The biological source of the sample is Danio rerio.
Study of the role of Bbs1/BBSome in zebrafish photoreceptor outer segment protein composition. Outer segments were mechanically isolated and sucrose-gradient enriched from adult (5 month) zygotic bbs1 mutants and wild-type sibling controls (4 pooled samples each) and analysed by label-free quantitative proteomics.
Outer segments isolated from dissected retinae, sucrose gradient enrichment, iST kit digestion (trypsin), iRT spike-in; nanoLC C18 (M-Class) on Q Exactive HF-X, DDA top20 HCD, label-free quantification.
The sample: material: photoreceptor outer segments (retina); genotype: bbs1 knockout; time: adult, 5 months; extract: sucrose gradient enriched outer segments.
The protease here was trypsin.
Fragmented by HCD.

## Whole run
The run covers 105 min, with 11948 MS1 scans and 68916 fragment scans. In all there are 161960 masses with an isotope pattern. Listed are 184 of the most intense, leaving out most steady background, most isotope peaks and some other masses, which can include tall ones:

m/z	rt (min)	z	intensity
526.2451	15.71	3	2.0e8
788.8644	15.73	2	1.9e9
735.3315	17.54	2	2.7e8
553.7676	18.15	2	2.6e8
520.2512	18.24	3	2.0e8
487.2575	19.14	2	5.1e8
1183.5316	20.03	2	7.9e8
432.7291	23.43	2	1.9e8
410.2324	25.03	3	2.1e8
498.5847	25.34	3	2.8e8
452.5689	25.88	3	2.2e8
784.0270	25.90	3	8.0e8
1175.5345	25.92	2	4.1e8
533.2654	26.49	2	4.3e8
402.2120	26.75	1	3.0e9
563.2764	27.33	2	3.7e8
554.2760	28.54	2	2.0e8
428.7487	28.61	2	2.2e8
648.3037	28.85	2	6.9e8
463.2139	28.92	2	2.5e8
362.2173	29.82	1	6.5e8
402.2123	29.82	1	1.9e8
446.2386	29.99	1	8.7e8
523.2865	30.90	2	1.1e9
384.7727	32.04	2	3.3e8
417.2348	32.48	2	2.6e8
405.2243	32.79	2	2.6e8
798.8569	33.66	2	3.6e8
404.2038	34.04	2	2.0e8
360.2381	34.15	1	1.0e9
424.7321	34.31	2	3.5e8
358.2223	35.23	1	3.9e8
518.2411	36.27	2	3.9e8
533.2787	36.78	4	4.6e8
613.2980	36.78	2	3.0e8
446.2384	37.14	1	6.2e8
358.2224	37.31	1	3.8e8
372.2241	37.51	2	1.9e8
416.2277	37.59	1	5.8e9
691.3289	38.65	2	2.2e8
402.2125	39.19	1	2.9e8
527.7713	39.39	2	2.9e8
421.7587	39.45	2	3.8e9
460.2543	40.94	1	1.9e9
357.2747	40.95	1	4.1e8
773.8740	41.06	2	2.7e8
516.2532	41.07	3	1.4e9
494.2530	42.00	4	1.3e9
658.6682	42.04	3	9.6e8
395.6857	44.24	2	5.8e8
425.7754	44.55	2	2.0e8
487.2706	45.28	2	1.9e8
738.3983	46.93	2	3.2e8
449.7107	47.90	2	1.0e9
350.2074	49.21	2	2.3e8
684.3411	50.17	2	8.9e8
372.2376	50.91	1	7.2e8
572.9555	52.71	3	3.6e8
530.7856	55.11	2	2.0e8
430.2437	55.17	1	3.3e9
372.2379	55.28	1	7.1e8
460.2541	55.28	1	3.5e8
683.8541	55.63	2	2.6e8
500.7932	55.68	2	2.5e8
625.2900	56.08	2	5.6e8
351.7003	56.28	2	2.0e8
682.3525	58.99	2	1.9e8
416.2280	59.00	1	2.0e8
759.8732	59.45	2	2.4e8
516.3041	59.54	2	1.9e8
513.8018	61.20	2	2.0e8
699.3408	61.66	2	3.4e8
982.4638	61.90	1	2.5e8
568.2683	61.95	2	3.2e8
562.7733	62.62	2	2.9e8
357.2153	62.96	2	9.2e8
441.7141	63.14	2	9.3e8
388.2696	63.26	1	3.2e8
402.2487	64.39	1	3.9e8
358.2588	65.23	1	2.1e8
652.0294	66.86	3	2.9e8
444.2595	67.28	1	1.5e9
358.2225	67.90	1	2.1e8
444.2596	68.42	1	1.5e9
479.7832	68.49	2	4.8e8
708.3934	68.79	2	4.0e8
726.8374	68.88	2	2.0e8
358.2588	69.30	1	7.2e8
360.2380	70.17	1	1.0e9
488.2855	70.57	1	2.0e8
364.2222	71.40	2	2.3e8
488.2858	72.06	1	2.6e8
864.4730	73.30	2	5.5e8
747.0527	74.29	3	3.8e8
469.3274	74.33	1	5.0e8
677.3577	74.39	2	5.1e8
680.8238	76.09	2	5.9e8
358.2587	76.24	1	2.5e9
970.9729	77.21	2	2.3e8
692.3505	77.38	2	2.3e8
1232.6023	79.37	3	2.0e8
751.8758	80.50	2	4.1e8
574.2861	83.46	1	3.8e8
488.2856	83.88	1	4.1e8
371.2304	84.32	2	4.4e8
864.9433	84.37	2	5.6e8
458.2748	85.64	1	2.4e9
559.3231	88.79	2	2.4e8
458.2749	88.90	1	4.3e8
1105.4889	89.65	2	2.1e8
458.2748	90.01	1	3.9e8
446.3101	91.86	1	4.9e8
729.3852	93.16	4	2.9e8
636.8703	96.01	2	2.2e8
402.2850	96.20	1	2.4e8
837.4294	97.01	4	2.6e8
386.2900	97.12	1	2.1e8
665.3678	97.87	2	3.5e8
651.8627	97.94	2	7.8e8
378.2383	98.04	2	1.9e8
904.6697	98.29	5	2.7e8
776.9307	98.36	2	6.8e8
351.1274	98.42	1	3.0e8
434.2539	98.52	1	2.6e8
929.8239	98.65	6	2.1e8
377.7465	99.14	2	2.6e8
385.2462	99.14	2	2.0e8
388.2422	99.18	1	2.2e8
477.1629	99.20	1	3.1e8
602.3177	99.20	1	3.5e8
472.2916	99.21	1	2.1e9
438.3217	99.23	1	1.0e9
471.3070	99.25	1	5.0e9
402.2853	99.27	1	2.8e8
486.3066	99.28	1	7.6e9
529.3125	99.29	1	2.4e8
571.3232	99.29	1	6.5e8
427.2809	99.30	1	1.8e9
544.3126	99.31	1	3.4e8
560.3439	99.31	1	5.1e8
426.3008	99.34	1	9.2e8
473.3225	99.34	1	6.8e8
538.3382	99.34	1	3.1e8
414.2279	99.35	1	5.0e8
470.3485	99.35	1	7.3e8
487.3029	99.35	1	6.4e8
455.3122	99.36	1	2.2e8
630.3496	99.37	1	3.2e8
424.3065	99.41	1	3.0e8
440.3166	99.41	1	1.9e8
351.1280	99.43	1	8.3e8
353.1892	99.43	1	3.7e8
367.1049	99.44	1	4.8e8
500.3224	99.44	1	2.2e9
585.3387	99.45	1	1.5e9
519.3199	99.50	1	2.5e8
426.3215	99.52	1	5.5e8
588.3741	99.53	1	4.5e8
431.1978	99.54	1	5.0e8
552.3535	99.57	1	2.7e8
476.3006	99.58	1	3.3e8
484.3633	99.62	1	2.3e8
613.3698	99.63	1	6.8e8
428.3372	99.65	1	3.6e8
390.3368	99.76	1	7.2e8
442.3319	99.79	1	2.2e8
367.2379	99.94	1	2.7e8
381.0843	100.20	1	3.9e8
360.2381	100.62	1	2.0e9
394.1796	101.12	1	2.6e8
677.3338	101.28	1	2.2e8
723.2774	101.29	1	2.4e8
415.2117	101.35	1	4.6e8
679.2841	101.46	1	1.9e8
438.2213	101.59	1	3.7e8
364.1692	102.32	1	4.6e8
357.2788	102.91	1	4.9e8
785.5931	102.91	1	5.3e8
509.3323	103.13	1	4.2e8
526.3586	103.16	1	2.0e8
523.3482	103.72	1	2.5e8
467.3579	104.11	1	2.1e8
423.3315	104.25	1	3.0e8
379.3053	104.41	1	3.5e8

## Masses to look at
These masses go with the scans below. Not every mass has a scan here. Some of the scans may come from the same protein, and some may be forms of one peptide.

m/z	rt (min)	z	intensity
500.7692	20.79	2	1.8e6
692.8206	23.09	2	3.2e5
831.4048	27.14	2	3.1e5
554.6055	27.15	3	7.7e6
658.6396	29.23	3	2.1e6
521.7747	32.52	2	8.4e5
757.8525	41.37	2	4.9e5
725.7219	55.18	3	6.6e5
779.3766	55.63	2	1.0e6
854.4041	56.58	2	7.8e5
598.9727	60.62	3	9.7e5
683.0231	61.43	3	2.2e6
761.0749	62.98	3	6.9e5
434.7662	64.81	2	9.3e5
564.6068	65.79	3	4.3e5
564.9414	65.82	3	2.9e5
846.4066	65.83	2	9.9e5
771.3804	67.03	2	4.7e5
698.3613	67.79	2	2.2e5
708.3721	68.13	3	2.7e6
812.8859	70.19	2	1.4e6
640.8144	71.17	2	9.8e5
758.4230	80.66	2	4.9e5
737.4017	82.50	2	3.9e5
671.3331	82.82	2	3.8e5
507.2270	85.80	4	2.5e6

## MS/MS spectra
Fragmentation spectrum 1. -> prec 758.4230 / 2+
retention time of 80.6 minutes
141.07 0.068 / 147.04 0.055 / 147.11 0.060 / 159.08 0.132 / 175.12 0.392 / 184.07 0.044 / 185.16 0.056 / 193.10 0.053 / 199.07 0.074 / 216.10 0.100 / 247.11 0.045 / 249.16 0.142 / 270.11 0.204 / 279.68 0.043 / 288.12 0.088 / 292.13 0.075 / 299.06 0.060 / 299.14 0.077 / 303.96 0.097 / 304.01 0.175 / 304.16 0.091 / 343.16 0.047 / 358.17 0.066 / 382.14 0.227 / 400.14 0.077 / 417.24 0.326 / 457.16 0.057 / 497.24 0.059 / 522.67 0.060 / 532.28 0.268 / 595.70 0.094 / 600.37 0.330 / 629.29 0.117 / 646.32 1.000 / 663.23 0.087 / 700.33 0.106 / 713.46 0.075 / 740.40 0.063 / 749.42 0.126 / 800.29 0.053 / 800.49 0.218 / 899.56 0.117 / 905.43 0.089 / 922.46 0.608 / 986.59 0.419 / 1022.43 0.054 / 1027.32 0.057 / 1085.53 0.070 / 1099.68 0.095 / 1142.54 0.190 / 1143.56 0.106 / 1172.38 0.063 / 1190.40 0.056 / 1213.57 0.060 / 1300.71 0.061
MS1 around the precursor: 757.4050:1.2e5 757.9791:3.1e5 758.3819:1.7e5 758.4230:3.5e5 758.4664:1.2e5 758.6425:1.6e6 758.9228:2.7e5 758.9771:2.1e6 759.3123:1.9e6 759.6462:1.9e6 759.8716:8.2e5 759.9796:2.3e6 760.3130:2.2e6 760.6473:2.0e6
Fragment matches: y1 at 147.11 | b2-NH3 at 199.07 | b2 at 216.10 | b4-NH3 at 400.14 | y6 at 600.37 | y7 at 713.46 | prec-H2O²⁺ at 749.42 | y8 at 800.49 | y9 at 899.56 | y10 at 986.59 | y11 at 1099.68
Interpretation: QSNSLSVSLPSLGVK (99%)

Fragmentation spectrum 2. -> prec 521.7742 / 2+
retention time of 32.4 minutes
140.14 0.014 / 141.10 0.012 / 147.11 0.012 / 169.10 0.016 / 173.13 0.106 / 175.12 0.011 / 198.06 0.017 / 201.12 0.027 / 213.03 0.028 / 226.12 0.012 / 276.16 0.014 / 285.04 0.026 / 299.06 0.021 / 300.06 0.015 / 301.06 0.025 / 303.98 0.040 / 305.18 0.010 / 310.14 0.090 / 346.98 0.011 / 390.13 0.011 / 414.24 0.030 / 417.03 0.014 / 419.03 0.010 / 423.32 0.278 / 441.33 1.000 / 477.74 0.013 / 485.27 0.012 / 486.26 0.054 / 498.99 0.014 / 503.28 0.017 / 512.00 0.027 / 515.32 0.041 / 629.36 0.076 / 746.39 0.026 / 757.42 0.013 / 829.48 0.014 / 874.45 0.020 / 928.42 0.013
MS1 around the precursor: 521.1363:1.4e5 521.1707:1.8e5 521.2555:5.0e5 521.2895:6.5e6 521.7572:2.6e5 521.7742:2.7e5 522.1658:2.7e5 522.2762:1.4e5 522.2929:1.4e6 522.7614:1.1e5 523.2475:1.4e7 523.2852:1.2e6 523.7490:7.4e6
Fragment matches: a2 at 141.10 | y1 at 147.11 | b2 at 169.10 | y2 at 276.16 | y8-NH3²⁺ at 477.74 | y8²⁺ at 486.26 | y6 at 746.39 | y7 at 874.45
Interpretation: APQVELEEK (85%)

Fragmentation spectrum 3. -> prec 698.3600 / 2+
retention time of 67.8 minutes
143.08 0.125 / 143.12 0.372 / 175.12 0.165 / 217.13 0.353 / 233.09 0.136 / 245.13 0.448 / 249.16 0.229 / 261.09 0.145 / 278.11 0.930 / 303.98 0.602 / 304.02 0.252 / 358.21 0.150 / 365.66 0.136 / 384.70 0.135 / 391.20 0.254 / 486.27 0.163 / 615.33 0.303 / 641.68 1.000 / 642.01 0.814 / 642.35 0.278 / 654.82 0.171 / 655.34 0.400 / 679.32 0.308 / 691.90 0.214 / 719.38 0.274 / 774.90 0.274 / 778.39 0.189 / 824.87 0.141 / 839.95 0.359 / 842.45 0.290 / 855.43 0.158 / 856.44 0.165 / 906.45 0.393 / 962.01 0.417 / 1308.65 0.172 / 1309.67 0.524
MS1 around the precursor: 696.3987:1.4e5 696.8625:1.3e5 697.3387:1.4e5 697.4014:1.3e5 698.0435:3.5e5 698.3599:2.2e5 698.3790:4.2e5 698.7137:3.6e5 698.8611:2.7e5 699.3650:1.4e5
Fragment matches: y1 at 175.12 | b2-NH3 at 261.09 | b2 at 278.11 | b3 at 391.20 | y5 at 679.32 | y6 at 778.39 | y7-CH4SO at 842.45 | y7 at 906.45
Interpretation: YNIVQVPM[Oxidation]M[Oxidation]LR (99%)

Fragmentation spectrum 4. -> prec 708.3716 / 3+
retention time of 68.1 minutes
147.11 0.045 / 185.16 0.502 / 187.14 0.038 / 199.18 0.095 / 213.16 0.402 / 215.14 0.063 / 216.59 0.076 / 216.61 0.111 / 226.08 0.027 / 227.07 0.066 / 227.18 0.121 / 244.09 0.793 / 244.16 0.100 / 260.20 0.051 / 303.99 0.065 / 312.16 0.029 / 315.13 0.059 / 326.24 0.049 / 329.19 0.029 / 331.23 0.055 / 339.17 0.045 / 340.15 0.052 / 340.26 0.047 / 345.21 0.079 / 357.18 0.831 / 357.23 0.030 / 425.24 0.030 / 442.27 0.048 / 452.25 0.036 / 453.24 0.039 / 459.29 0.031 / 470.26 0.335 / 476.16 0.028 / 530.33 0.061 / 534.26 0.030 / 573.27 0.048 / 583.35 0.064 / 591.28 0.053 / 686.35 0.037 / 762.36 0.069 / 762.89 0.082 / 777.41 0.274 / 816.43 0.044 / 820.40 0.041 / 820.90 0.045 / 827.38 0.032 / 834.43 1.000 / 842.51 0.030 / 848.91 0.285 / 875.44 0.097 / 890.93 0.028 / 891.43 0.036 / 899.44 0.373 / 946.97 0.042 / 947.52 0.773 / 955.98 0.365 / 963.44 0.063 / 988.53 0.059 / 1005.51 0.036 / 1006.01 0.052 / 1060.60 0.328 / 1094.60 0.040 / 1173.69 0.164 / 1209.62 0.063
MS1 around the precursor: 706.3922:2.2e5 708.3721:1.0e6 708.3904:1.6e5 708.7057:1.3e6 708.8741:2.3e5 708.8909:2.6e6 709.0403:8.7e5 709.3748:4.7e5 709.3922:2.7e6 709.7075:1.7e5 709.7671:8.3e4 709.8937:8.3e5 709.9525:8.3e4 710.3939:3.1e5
Fragment matches: y1 at 147.11 | a2 at 185.16 | b2 at 213.16 | y2 at 260.20 | b3 at 326.24 | y3 at 331.23 | y4-NH3 at 442.27 | y4 at 459.29 | y5 at 530.33 | y14²⁺ at 762.89 | y15²⁺ at 820.40 | y15²⁺ 13C at 820.90 | y8 at 842.51 | y16²⁺ at 848.91 | y17-NH3²⁺ at 890.93 | y17-NH3²⁺ 13C at 891.43 | y17²⁺ at 899.44 | y18-H2O²⁺ at 946.97 | y18²⁺ at 955.98 | y19²⁺ at 1005.51 | y19²⁺ 13C at 1006.01 | y10 at 1094.60 | y11 at 1209.62
Interpretation: IVITGDSDIDHDQALAQAIK (99%)
Looks chimeric with: AENLLLDADSNIK (2+, m/z 708.37): b3 at 315.13 | y7 at 762.36 | y8 at 875.44 | y9 at 988.53

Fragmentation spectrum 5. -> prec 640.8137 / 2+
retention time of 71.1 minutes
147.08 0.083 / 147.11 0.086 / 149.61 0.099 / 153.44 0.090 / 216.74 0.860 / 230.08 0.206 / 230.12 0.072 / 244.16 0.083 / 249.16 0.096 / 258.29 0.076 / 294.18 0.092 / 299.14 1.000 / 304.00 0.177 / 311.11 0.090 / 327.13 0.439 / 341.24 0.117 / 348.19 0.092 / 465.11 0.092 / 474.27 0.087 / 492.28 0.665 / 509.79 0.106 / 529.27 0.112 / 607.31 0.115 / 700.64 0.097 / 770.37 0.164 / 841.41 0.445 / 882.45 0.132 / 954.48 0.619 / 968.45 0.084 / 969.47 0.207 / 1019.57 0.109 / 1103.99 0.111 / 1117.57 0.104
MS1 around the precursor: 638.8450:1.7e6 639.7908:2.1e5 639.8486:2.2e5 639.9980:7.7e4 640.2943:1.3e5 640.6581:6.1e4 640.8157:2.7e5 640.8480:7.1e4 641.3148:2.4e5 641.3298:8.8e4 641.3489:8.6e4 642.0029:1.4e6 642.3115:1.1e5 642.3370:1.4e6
Fragment matches: y1 at 147.11 | y2 at 294.18 | a2 at 299.14 | b2 at 327.13 | internal YLA at 348.19 | y4-H2O at 474.27 | y4 at 492.28 | y5 at 607.31 | y6 at 770.37 | y7 at 841.41 | y8 at 954.48 | y9 at 1117.57
Interpretation: YYLAYDPTFK (99%)

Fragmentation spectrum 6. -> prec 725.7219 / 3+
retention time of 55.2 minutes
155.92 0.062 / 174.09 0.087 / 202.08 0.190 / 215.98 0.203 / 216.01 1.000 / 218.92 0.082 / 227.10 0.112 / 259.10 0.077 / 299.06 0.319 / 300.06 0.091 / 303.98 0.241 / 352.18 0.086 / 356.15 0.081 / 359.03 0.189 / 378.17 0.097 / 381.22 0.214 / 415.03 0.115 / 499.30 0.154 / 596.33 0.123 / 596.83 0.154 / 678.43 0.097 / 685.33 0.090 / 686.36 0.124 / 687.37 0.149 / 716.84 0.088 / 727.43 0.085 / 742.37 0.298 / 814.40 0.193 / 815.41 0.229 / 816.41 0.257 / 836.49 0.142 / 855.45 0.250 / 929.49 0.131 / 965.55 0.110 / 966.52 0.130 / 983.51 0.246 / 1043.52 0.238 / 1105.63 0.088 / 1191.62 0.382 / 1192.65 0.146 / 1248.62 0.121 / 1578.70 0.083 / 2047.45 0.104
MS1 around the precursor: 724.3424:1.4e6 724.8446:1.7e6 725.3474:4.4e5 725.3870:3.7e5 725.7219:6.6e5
Fragment matches: internal PEE at 356.15 | y3 at 381.22 | y11²⁺ at 596.33 | y11²⁺ 13C at 596.83 | y6 at 678.43 | b6 at 742.37 | y8 at 836.49 | b7 at 855.45 | y9 at 965.55 | b8 at 983.51 | y11 at 1191.62
Interpretation: KEQEQVIQPEESAALLPHK at M+1 (90%)

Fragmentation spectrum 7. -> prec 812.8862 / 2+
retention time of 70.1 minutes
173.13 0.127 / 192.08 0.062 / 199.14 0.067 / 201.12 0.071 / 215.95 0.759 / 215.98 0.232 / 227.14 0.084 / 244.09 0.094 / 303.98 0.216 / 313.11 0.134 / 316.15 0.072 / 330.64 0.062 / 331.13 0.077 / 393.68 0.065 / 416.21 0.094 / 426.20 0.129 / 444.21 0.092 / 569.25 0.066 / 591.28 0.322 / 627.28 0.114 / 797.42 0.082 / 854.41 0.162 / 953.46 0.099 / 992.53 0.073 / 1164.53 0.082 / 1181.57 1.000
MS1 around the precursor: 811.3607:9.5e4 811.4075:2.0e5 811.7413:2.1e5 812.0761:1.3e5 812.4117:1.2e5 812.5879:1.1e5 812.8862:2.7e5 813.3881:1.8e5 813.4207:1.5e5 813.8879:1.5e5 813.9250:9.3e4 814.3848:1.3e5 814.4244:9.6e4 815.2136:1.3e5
Fragment matches: a2 at 173.13 | b2 at 201.12 | internal DGA at 244.09 | b3 at 316.15 | a5 at 416.21 | b5-H2O at 426.20 | b5 at 444.21 | y10²⁺ at 591.28 | y5 at 627.28 | y7 at 854.41 | y8 at 953.46 | y10-NH3 at 1164.53 | y10 at 1181.57
Interpretation: SLDGAPMVNISDYSR (90%)

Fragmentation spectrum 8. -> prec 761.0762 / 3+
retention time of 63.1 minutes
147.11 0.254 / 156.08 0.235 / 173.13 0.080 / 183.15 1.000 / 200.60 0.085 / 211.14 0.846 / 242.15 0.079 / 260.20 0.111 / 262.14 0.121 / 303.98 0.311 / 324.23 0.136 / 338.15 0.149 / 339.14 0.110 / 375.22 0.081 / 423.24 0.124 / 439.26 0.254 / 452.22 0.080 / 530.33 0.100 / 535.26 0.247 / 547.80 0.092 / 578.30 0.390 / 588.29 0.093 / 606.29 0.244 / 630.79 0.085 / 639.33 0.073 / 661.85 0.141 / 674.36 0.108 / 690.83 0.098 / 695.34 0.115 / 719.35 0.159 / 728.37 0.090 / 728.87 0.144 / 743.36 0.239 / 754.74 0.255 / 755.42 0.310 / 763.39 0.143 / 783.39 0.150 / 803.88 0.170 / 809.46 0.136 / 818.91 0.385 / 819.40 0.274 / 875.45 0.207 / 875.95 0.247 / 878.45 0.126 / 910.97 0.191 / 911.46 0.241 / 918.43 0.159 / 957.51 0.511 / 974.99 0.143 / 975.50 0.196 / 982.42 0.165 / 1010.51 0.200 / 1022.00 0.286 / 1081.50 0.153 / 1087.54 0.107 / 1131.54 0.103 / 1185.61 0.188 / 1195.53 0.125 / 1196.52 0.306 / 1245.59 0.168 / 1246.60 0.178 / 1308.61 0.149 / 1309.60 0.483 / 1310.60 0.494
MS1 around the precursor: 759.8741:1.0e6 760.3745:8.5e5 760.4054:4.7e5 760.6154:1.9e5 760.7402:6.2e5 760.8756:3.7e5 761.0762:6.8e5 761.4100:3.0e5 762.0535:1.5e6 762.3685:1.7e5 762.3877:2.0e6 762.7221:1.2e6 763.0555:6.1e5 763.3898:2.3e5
Fragment matches: y1 at 147.11 | y2 at 260.20 | y5 at 530.33 | y10²⁺ at 547.80 | b12²⁺ at 661.85 | b13²⁺ at 719.35 | prec-NH3³⁺ at 754.74 | b14²⁺ at 783.39 | b15²⁺ at 818.91 | b16²⁺ at 875.45 | b16²⁺ 13C at 875.95 | b17²⁺ at 910.97 | b9 at 957.51 | b18²⁺ at 974.99 | b18²⁺ 13C at 975.50 | b19²⁺ at 1010.51 | b11 at 1185.61
Interpretation: RIVITGDSDIDHDQALAQAIK at M+2 (99%)

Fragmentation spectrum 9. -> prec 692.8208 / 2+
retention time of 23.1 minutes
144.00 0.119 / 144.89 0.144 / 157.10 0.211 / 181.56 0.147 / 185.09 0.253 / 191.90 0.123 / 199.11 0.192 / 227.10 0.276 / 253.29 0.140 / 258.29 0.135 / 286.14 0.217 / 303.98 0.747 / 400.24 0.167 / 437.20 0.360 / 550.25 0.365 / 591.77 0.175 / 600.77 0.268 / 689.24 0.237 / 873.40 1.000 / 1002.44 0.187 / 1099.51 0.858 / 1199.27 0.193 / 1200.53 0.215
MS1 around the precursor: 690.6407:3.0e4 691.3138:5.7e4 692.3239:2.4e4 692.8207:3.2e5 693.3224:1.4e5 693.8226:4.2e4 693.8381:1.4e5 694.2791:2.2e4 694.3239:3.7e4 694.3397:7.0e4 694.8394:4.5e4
Fragment matches: a2 at 157.10 | b2 at 185.09 | internal PT at 199.11 | internal PE at 227.10 | b3 at 286.14 | y8²⁺ at 437.20 | y10²⁺ at 550.25 | y11-H2O²⁺ at 591.77 | y11²⁺ at 600.77 | y8 at 873.40 | y9 at 1002.44 | y10 at 1099.51 | y11 at 1200.53
Interpretation: SPTPEPESAAQDR (90%)

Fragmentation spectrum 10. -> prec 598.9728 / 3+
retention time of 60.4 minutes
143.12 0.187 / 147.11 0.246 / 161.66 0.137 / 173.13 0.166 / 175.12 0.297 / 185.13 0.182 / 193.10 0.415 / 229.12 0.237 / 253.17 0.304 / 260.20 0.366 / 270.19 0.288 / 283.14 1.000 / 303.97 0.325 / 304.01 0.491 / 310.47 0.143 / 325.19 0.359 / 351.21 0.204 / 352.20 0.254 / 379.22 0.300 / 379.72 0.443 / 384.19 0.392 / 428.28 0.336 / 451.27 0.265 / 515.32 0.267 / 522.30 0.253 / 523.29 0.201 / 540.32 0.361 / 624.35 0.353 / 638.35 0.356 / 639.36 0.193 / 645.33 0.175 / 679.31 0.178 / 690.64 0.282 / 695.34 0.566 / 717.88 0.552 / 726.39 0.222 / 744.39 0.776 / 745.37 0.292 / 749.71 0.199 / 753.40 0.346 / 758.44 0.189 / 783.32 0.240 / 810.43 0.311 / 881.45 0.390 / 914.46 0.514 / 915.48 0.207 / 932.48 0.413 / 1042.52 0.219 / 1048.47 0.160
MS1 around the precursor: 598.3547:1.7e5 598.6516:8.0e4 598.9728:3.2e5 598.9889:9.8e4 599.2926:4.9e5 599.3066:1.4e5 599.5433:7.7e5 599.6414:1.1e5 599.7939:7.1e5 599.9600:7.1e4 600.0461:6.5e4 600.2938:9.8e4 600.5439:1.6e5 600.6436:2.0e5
Fragment matches: y1 at 147.11 | b3-H2O²⁺ at 175.12 | b2-NH3 at 253.17 | b2 at 270.19 | y3 at 351.21 | b6 at 624.35 | y6 at 638.35 | b8 at 881.45 | y8 at 914.46 | y9 at 1042.52
Interpretation: IRPGEAEQFESTVGFK (90%)

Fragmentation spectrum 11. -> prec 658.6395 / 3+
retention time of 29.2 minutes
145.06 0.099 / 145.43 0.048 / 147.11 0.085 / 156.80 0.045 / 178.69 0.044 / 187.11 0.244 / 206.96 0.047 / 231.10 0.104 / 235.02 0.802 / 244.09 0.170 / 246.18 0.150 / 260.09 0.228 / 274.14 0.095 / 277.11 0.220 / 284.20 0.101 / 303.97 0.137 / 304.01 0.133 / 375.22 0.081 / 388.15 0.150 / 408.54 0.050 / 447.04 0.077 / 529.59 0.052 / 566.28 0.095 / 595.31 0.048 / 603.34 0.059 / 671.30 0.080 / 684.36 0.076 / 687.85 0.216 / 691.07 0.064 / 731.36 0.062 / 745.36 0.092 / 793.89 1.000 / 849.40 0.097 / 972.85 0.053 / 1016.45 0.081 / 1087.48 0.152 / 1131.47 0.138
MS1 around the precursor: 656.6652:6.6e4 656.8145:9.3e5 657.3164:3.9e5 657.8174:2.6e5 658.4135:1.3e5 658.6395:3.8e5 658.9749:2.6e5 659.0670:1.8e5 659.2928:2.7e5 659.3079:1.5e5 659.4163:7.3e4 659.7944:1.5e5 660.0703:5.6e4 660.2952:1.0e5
Fragment matches: b2 at 145.06 | y1 at 147.11 | internal TE at 231.10 | internal DQ at 244.09 | y2 at 246.18 | b3 at 260.09 | y3 at 375.22 | b4 at 388.15 | y10²⁺ at 595.31 | y5 at 603.34 | y13²⁺ at 687.85 | y14²⁺ at 745.36 | y15²⁺ at 793.89 | y16-NH3²⁺ at 849.40
Interpretation: SGDQPDGGAAERTEEVEVK (99%)

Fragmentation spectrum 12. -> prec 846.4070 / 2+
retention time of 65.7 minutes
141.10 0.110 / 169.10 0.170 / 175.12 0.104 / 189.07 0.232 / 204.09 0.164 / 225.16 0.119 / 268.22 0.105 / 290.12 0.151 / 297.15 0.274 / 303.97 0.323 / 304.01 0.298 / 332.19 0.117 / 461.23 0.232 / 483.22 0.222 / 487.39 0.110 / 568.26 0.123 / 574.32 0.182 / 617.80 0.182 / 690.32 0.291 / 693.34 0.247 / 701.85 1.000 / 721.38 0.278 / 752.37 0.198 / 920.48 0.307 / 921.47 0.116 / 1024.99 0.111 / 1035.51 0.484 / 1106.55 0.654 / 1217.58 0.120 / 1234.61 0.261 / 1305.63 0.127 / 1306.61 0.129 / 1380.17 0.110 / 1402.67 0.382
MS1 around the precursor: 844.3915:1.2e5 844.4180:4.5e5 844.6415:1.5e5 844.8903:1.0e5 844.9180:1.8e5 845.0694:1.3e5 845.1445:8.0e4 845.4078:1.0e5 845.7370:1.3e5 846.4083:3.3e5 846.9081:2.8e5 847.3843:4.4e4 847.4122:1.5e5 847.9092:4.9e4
Fragment matches: internal PA-CO at 141.10 | internal PA at 169.10 | b2 at 189.07 | b3 at 290.12 | internal PAQ at 297.15 | y3 at 332.19 | y4 at 461.23 | internal PAQAD at 483.22 | b6-H2O at 568.26 | y5 at 574.32 | y11²⁺ at 617.80 | y13-NH3²⁺ at 693.34 | y13²⁺ at 701.85 | y6 at 721.38 | y14²⁺ at 752.37 | y8 at 920.48 | y9 at 1035.51 | y10 at 1106.55 | y11-NH3 at 1217.58 | y11 at 1234.61 | y12 at 1305.63 | y13 at 1402.67
Interpretation: GMTPAQADAQFLENAK (99%)

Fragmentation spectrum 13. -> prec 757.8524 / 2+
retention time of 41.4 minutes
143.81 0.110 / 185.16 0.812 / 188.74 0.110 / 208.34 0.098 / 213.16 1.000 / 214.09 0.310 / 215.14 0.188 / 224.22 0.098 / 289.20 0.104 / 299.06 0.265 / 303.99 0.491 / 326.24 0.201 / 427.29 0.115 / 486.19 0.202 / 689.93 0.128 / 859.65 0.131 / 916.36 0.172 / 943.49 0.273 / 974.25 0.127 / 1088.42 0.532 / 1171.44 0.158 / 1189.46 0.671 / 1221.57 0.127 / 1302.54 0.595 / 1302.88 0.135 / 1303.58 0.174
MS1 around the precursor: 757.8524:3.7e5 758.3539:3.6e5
Fragment matches: a2 at 185.16 | b2 at 213.16 | internal IT at 215.14 | b3 at 326.24 | b4 at 427.29 | y4 at 486.19 | y8 at 916.36 | y10 at 1088.42 | y11-H2O at 1171.44 | y11 at 1189.46 | y12 at 1302.54
Interpretation: IVITGDSDIDHDQS (90%)

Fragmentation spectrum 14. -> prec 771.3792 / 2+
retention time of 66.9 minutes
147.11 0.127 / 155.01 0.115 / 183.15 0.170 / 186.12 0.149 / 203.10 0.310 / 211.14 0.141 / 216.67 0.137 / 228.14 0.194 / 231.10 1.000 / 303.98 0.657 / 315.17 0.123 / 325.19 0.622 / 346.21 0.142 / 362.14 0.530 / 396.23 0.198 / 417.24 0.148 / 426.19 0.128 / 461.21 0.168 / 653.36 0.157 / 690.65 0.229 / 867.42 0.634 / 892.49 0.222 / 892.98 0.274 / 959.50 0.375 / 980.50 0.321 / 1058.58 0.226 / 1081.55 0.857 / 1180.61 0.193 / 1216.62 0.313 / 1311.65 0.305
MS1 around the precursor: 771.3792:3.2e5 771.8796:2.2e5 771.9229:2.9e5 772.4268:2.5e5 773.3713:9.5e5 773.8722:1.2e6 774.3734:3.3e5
Fragment matches: y1 at 147.11 | a2 at 203.10 | b2 at 231.10 | y3 at 346.21 | b3 at 362.14 | y4 at 417.24 | b4 at 461.21 | y8 at 867.42 | y9 at 980.50 | y10 at 1081.55 | y11 at 1180.61 | y12 at 1311.65
Interpretation: TEMVTISDTFAAQK (99%)

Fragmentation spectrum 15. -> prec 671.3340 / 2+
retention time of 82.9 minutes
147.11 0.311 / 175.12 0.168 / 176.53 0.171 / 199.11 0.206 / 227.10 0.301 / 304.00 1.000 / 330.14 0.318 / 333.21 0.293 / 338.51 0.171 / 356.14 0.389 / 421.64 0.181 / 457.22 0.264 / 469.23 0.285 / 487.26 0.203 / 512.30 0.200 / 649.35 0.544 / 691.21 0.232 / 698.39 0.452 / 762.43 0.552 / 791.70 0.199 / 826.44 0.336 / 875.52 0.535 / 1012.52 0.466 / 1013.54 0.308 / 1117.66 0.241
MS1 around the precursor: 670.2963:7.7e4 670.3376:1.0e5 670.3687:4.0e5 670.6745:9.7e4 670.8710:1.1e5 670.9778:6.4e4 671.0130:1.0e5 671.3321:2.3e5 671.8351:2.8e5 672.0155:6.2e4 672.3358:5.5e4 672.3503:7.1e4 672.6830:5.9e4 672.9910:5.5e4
Fragment matches: y1 at 147.11 | b3 at 330.14 | y3 at 333.21 | y6 at 698.39 | y7 at 826.44 | y8 at 1012.52
Interpretation: NSQWQFAFSVK (95%)

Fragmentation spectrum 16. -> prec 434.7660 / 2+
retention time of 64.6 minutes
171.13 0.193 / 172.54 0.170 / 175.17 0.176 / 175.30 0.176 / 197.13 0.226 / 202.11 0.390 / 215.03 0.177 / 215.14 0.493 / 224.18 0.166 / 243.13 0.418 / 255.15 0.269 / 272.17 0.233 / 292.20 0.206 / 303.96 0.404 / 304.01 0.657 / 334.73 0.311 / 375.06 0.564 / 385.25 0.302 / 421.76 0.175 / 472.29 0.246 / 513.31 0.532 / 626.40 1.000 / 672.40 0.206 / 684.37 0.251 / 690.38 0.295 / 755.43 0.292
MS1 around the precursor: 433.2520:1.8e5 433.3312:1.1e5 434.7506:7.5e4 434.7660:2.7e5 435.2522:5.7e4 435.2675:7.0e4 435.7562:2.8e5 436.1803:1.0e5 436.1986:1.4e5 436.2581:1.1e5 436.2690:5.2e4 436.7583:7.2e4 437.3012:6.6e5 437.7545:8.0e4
Fragment matches: a2 at 215.14 | b2 at 243.13 | y2-NH3 at 255.15 | y2 at 272.17 | y3 at 385.25 | y4 at 513.31 | y5 at 626.40 | y6 at 755.43
Interpretation: LEIQLPR (99%)

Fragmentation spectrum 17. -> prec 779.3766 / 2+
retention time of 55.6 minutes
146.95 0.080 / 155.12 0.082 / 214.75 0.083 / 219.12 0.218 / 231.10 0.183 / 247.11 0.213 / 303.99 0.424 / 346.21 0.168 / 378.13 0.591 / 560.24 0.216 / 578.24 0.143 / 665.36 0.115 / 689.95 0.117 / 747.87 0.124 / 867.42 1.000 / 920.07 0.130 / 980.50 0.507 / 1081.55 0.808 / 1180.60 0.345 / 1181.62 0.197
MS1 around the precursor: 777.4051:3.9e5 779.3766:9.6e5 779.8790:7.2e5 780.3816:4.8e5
Against scan 14, this peptide measures about 15.99 Da heavier. Recurring here: scan 14's b2, y3, y8, y9, y10 and y11. Shifted by that mass: that scan's b3 to 378.13.
Fragment matches: internal M[Oxidation]V-CO at 219.12 | b2 at 231.10 | internal M[Oxidation]V at 247.11 | y3 at 346.21 | b3 at 378.13 | b5-H2O at 560.24 | b5 at 578.24 | y6 at 665.36 | y8 at 867.42 | y9 at 980.50 | y10 at 1081.55 | y11 at 1180.60
Interpretation: TEM[Oxidation]VTISDTFAAQK (99%)

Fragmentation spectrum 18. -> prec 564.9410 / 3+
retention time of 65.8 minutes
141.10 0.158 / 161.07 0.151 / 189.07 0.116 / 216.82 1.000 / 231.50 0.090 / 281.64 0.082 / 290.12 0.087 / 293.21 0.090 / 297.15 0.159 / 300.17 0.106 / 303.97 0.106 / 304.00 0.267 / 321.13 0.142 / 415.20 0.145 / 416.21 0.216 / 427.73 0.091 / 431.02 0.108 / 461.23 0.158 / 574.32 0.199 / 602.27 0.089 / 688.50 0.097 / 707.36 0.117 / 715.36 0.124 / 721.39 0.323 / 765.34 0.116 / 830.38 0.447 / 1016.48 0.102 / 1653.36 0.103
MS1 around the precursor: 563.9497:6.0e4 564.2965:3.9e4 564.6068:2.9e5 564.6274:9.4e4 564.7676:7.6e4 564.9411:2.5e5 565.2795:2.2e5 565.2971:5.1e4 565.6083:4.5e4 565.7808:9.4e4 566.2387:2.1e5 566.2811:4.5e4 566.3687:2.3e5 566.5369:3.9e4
Fragment matches: a2 at 161.07 | b2 at 189.07 | b3 at 290.12 | internal PAQ at 297.15 | y7-H2O²⁺ at 416.21 | y4 at 461.23 | y5 at 574.32 | y6 at 721.39
Interpretation: GMTPAQADAQFLENAK at M+1 (90%)

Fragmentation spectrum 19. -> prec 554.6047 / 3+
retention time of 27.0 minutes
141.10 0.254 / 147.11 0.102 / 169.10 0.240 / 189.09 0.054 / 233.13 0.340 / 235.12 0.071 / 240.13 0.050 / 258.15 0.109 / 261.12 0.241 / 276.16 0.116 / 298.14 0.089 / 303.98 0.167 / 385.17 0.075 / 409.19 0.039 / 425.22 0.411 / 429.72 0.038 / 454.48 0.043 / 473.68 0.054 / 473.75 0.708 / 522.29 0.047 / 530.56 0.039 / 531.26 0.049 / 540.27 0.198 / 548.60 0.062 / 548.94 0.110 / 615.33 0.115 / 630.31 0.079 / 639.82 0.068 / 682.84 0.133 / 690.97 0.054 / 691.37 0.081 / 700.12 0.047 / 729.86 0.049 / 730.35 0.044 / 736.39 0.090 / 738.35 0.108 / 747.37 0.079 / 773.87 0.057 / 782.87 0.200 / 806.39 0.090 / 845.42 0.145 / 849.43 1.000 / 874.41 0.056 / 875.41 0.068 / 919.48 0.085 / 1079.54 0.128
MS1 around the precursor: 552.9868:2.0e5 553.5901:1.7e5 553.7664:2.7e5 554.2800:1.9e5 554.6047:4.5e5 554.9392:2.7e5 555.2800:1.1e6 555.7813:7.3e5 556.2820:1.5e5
Fragment matches: a2 at 141.10 | y1 at 147.11 | b2 at 169.10 | y2-H2O at 258.15 | y2 at 276.16 | b3 at 298.14 | b4 at 385.17 | b8²⁺ at 409.19 | y9-H2O²⁺ at 531.26 | y9²⁺ at 540.27 | prec-H2O³⁺ at 548.60 | prec-NH3³⁺ at 548.94 | y5 at 615.33 | y11-H2O²⁺ at 630.31 | y12²⁺ at 682.84 | y13-H2O²⁺ at 738.35 | y13²⁺ at 747.37 | y14-H2O²⁺ at 773.87 | y14²⁺ at 782.87 | y7 at 845.42 | y9 at 1079.54
Interpretation: PAESPTPHTEPIEEK (99%)

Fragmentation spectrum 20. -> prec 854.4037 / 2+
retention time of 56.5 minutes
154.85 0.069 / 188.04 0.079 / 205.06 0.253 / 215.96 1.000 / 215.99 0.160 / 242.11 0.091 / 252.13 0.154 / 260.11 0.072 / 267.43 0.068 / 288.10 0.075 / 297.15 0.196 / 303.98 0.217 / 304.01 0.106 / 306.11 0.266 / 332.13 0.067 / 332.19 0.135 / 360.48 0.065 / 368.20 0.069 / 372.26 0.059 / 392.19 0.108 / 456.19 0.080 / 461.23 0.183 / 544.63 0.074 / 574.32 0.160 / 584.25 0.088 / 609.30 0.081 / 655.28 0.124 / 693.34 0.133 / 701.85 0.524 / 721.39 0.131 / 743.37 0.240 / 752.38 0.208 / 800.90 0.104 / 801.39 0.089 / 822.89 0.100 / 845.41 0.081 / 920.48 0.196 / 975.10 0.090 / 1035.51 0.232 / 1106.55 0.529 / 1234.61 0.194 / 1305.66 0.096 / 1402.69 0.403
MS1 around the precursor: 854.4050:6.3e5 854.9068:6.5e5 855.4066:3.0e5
Relative to scan 12, the neutral mass is about 15.99 Da heavier. Shared peaks include that scan's y6, y8, y9, y10, y11, y13, y13²⁺ and y14²⁺. Moved by the same mass: that scan's b2 to 205.06, b3 to 306.11.
Fragment matches: b2 at 205.06 | b3-CH4SO at 242.11 | b3-H2O at 288.10 | internal PAQ at 297.15 | b3 at 306.11 | y3 at 332.19 | b5-H2O at 456.19 | y4 at 461.23 | y5 at 574.32 | b6-H2O at 584.25 | y11-NH3²⁺ at 609.30 | b7-H2O at 655.28 | y13-NH3²⁺ at 693.34 | y13²⁺ at 701.85 | y6 at 721.39 | y14-H2O²⁺ at 743.37 | y14²⁺ at 752.38 | prec-H2O²⁺ at 845.41 | y8 at 920.48 | y9 at 1035.51 | y10 at 1106.55 | y11 at 1234.61 | y12 at 1305.66 | y13 at 1402.69
Interpretation: GM[Oxidation]TPAQADAQFLENAK (99%)

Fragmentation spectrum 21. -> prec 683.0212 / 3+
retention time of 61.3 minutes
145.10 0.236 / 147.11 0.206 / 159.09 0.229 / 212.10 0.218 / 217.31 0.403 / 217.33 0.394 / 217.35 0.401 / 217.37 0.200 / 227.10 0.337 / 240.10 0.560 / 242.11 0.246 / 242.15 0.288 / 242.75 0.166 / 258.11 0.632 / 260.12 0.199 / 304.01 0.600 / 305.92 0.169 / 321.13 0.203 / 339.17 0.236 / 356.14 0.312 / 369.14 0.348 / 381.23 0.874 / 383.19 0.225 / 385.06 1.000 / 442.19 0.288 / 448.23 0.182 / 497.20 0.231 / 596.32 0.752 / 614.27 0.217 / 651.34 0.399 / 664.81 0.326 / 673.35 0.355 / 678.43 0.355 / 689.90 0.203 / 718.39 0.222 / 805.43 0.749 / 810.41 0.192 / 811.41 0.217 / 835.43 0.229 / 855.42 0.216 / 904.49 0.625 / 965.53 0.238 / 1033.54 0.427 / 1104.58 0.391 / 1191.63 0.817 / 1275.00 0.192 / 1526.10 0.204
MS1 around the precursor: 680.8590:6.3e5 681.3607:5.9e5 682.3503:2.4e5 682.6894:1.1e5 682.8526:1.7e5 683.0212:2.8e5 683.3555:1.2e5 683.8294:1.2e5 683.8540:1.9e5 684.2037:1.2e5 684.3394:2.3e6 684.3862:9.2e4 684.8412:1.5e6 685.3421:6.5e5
Fragment matches: y1 at 147.11 | b2-H2O at 240.10 | b2 at 258.11 | internal PEE at 356.14 | b3-H2O at 369.14 | y3 at 381.23 | b4-H2O at 497.20 | y11²⁺ at 596.32 | b5 at 614.27 | y12-H2O²⁺ at 651.34 | y6 at 678.43 | b7 at 855.42 | y11 at 1191.63
Interpretation: EQEQVIQPEESAALLPHK at M+1 (90%)

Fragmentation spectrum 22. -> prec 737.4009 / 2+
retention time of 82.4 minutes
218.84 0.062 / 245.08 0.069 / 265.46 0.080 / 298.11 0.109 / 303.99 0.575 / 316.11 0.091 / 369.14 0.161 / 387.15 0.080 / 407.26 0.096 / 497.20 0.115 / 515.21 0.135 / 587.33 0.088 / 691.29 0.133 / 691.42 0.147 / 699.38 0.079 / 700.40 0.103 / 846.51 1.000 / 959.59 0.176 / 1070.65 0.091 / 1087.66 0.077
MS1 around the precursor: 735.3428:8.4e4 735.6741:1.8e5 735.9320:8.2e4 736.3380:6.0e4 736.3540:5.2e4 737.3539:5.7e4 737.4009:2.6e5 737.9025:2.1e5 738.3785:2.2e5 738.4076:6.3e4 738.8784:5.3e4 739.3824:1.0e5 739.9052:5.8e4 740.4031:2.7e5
Fragment matches: b2 at 245.08 | b3-H2O at 298.11 | b3 at 316.11 | b4-H2O at 369.14 | b4 at 387.15 | y3 at 407.26 | b5-H2O at 497.20 | b5 at 515.21 | y8 at 846.51 | y9 at 959.59 | y10 at 1087.66
Interpretation: EDAAQIPATGLFIK (90%)

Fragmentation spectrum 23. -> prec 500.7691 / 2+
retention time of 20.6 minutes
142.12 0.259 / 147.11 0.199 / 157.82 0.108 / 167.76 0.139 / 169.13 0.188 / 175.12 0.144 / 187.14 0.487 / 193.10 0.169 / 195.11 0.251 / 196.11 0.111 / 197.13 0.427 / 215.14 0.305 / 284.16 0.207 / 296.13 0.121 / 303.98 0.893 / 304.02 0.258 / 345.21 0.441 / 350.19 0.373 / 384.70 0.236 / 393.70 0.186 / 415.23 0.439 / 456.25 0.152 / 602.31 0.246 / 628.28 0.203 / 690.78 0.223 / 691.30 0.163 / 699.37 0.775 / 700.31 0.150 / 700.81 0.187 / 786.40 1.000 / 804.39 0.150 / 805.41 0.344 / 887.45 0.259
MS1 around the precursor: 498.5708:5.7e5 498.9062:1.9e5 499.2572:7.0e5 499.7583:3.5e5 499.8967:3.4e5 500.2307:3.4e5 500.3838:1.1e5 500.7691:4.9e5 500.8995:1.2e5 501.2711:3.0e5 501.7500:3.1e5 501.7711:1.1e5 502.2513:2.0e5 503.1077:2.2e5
Fragment matches: y1 at 147.11 | a2 at 187.14 | b2-H2O at 197.13 | b2 at 215.14 | b3-H2O at 284.16 | y3 at 345.21 | y6²⁺ at 350.19 | y7-H2O²⁺ at 384.70 | y7²⁺ at 393.70 | y4-NH3 at 456.25 | y5 at 602.31 | y6 at 699.37 | y7 at 786.40 | y8 at 887.45
Interpretation: LTSPEQPTK (99%)

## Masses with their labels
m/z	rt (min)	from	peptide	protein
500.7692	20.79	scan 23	LTSPEQPTK	wu:fi46h04
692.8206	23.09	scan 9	SPTPEPESAAQDR	wu:fi46h04
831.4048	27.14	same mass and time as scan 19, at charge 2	PAESPTPHTEPIEEK	wu:fi46h04
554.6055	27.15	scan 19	PAESPTPHTEPIEEK	wu:fi46h04
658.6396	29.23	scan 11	SGDQPDGGAAERTEEVEVK	wu:fi46h04
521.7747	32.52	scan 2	APQVELEEK	wu:fi46h04
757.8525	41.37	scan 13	IVITGDSDIDHDQS	a variant or close relative of wu:fi46h04
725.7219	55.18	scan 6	KEQEQVIQPEESAALLPHK at M+1	wu:fi46h04
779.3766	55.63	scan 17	TEM[Oxidation]VTISDTFAAQK	wu:fi46h04
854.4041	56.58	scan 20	GM[Oxidation]TPAQADAQFLENAK	wu:fi46h04
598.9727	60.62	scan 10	IRPGEAEQFESTVGFK	wu:fi46h04
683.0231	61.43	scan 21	EQEQVIQPEESAALLPHK at M+1	wu:fi46h04
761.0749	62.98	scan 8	RIVITGDSDIDHDQALAQAIK at M+2	wu:fi46h04
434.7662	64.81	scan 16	LEIQLPR	serpina10a
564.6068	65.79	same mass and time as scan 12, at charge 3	GMTPAQADAQFLENAK	wu:fi46h04
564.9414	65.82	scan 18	GMTPAQADAQFLENAK at M+1	wu:fi46h04
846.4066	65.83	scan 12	GMTPAQADAQFLENAK	wu:fi46h04
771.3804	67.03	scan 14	TEMVTISDTFAAQK	wu:fi46h04
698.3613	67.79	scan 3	YNIVQVPM[Oxidation]M[Oxidation]LR	serpina10a
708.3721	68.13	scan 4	IVITGDSDIDHDQALAQAIK	wu:fi46h04
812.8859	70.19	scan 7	SLDGAPMVNISDYSR	wu:fi46h04
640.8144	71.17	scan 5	YYLAYDPTFK	serpina10a
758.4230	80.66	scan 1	QSNSLSVSLPSLGVK	serpina10a
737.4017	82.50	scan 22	EDAAQIPATGLFIK	serpina10a
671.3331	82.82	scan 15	NSQWQFAFSVK	wu:fi46h04
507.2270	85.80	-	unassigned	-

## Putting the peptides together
- Scans 1, 3, 5, 16 and 22: 5 peptides of Serpin peptidase inhibitor, clade A (Alpha-1 antiproteinase, antitrypsin), member 10a precursor (serpina10a, A4IG87). These scans cover residues 105-118, 210-220, 224-233, 282-288 and 293-307 of its 391 residues.
- Scans 2, 4, 6, 7, 8, 9, 10, 11, 12, 13, 14, 15, 17, 18, 19, 20, 21 and 23: 15 peptides of Band 4.1-like protein 2 isoform X1 (wu:fi46h04, A0AC58I782) or of its close relatives.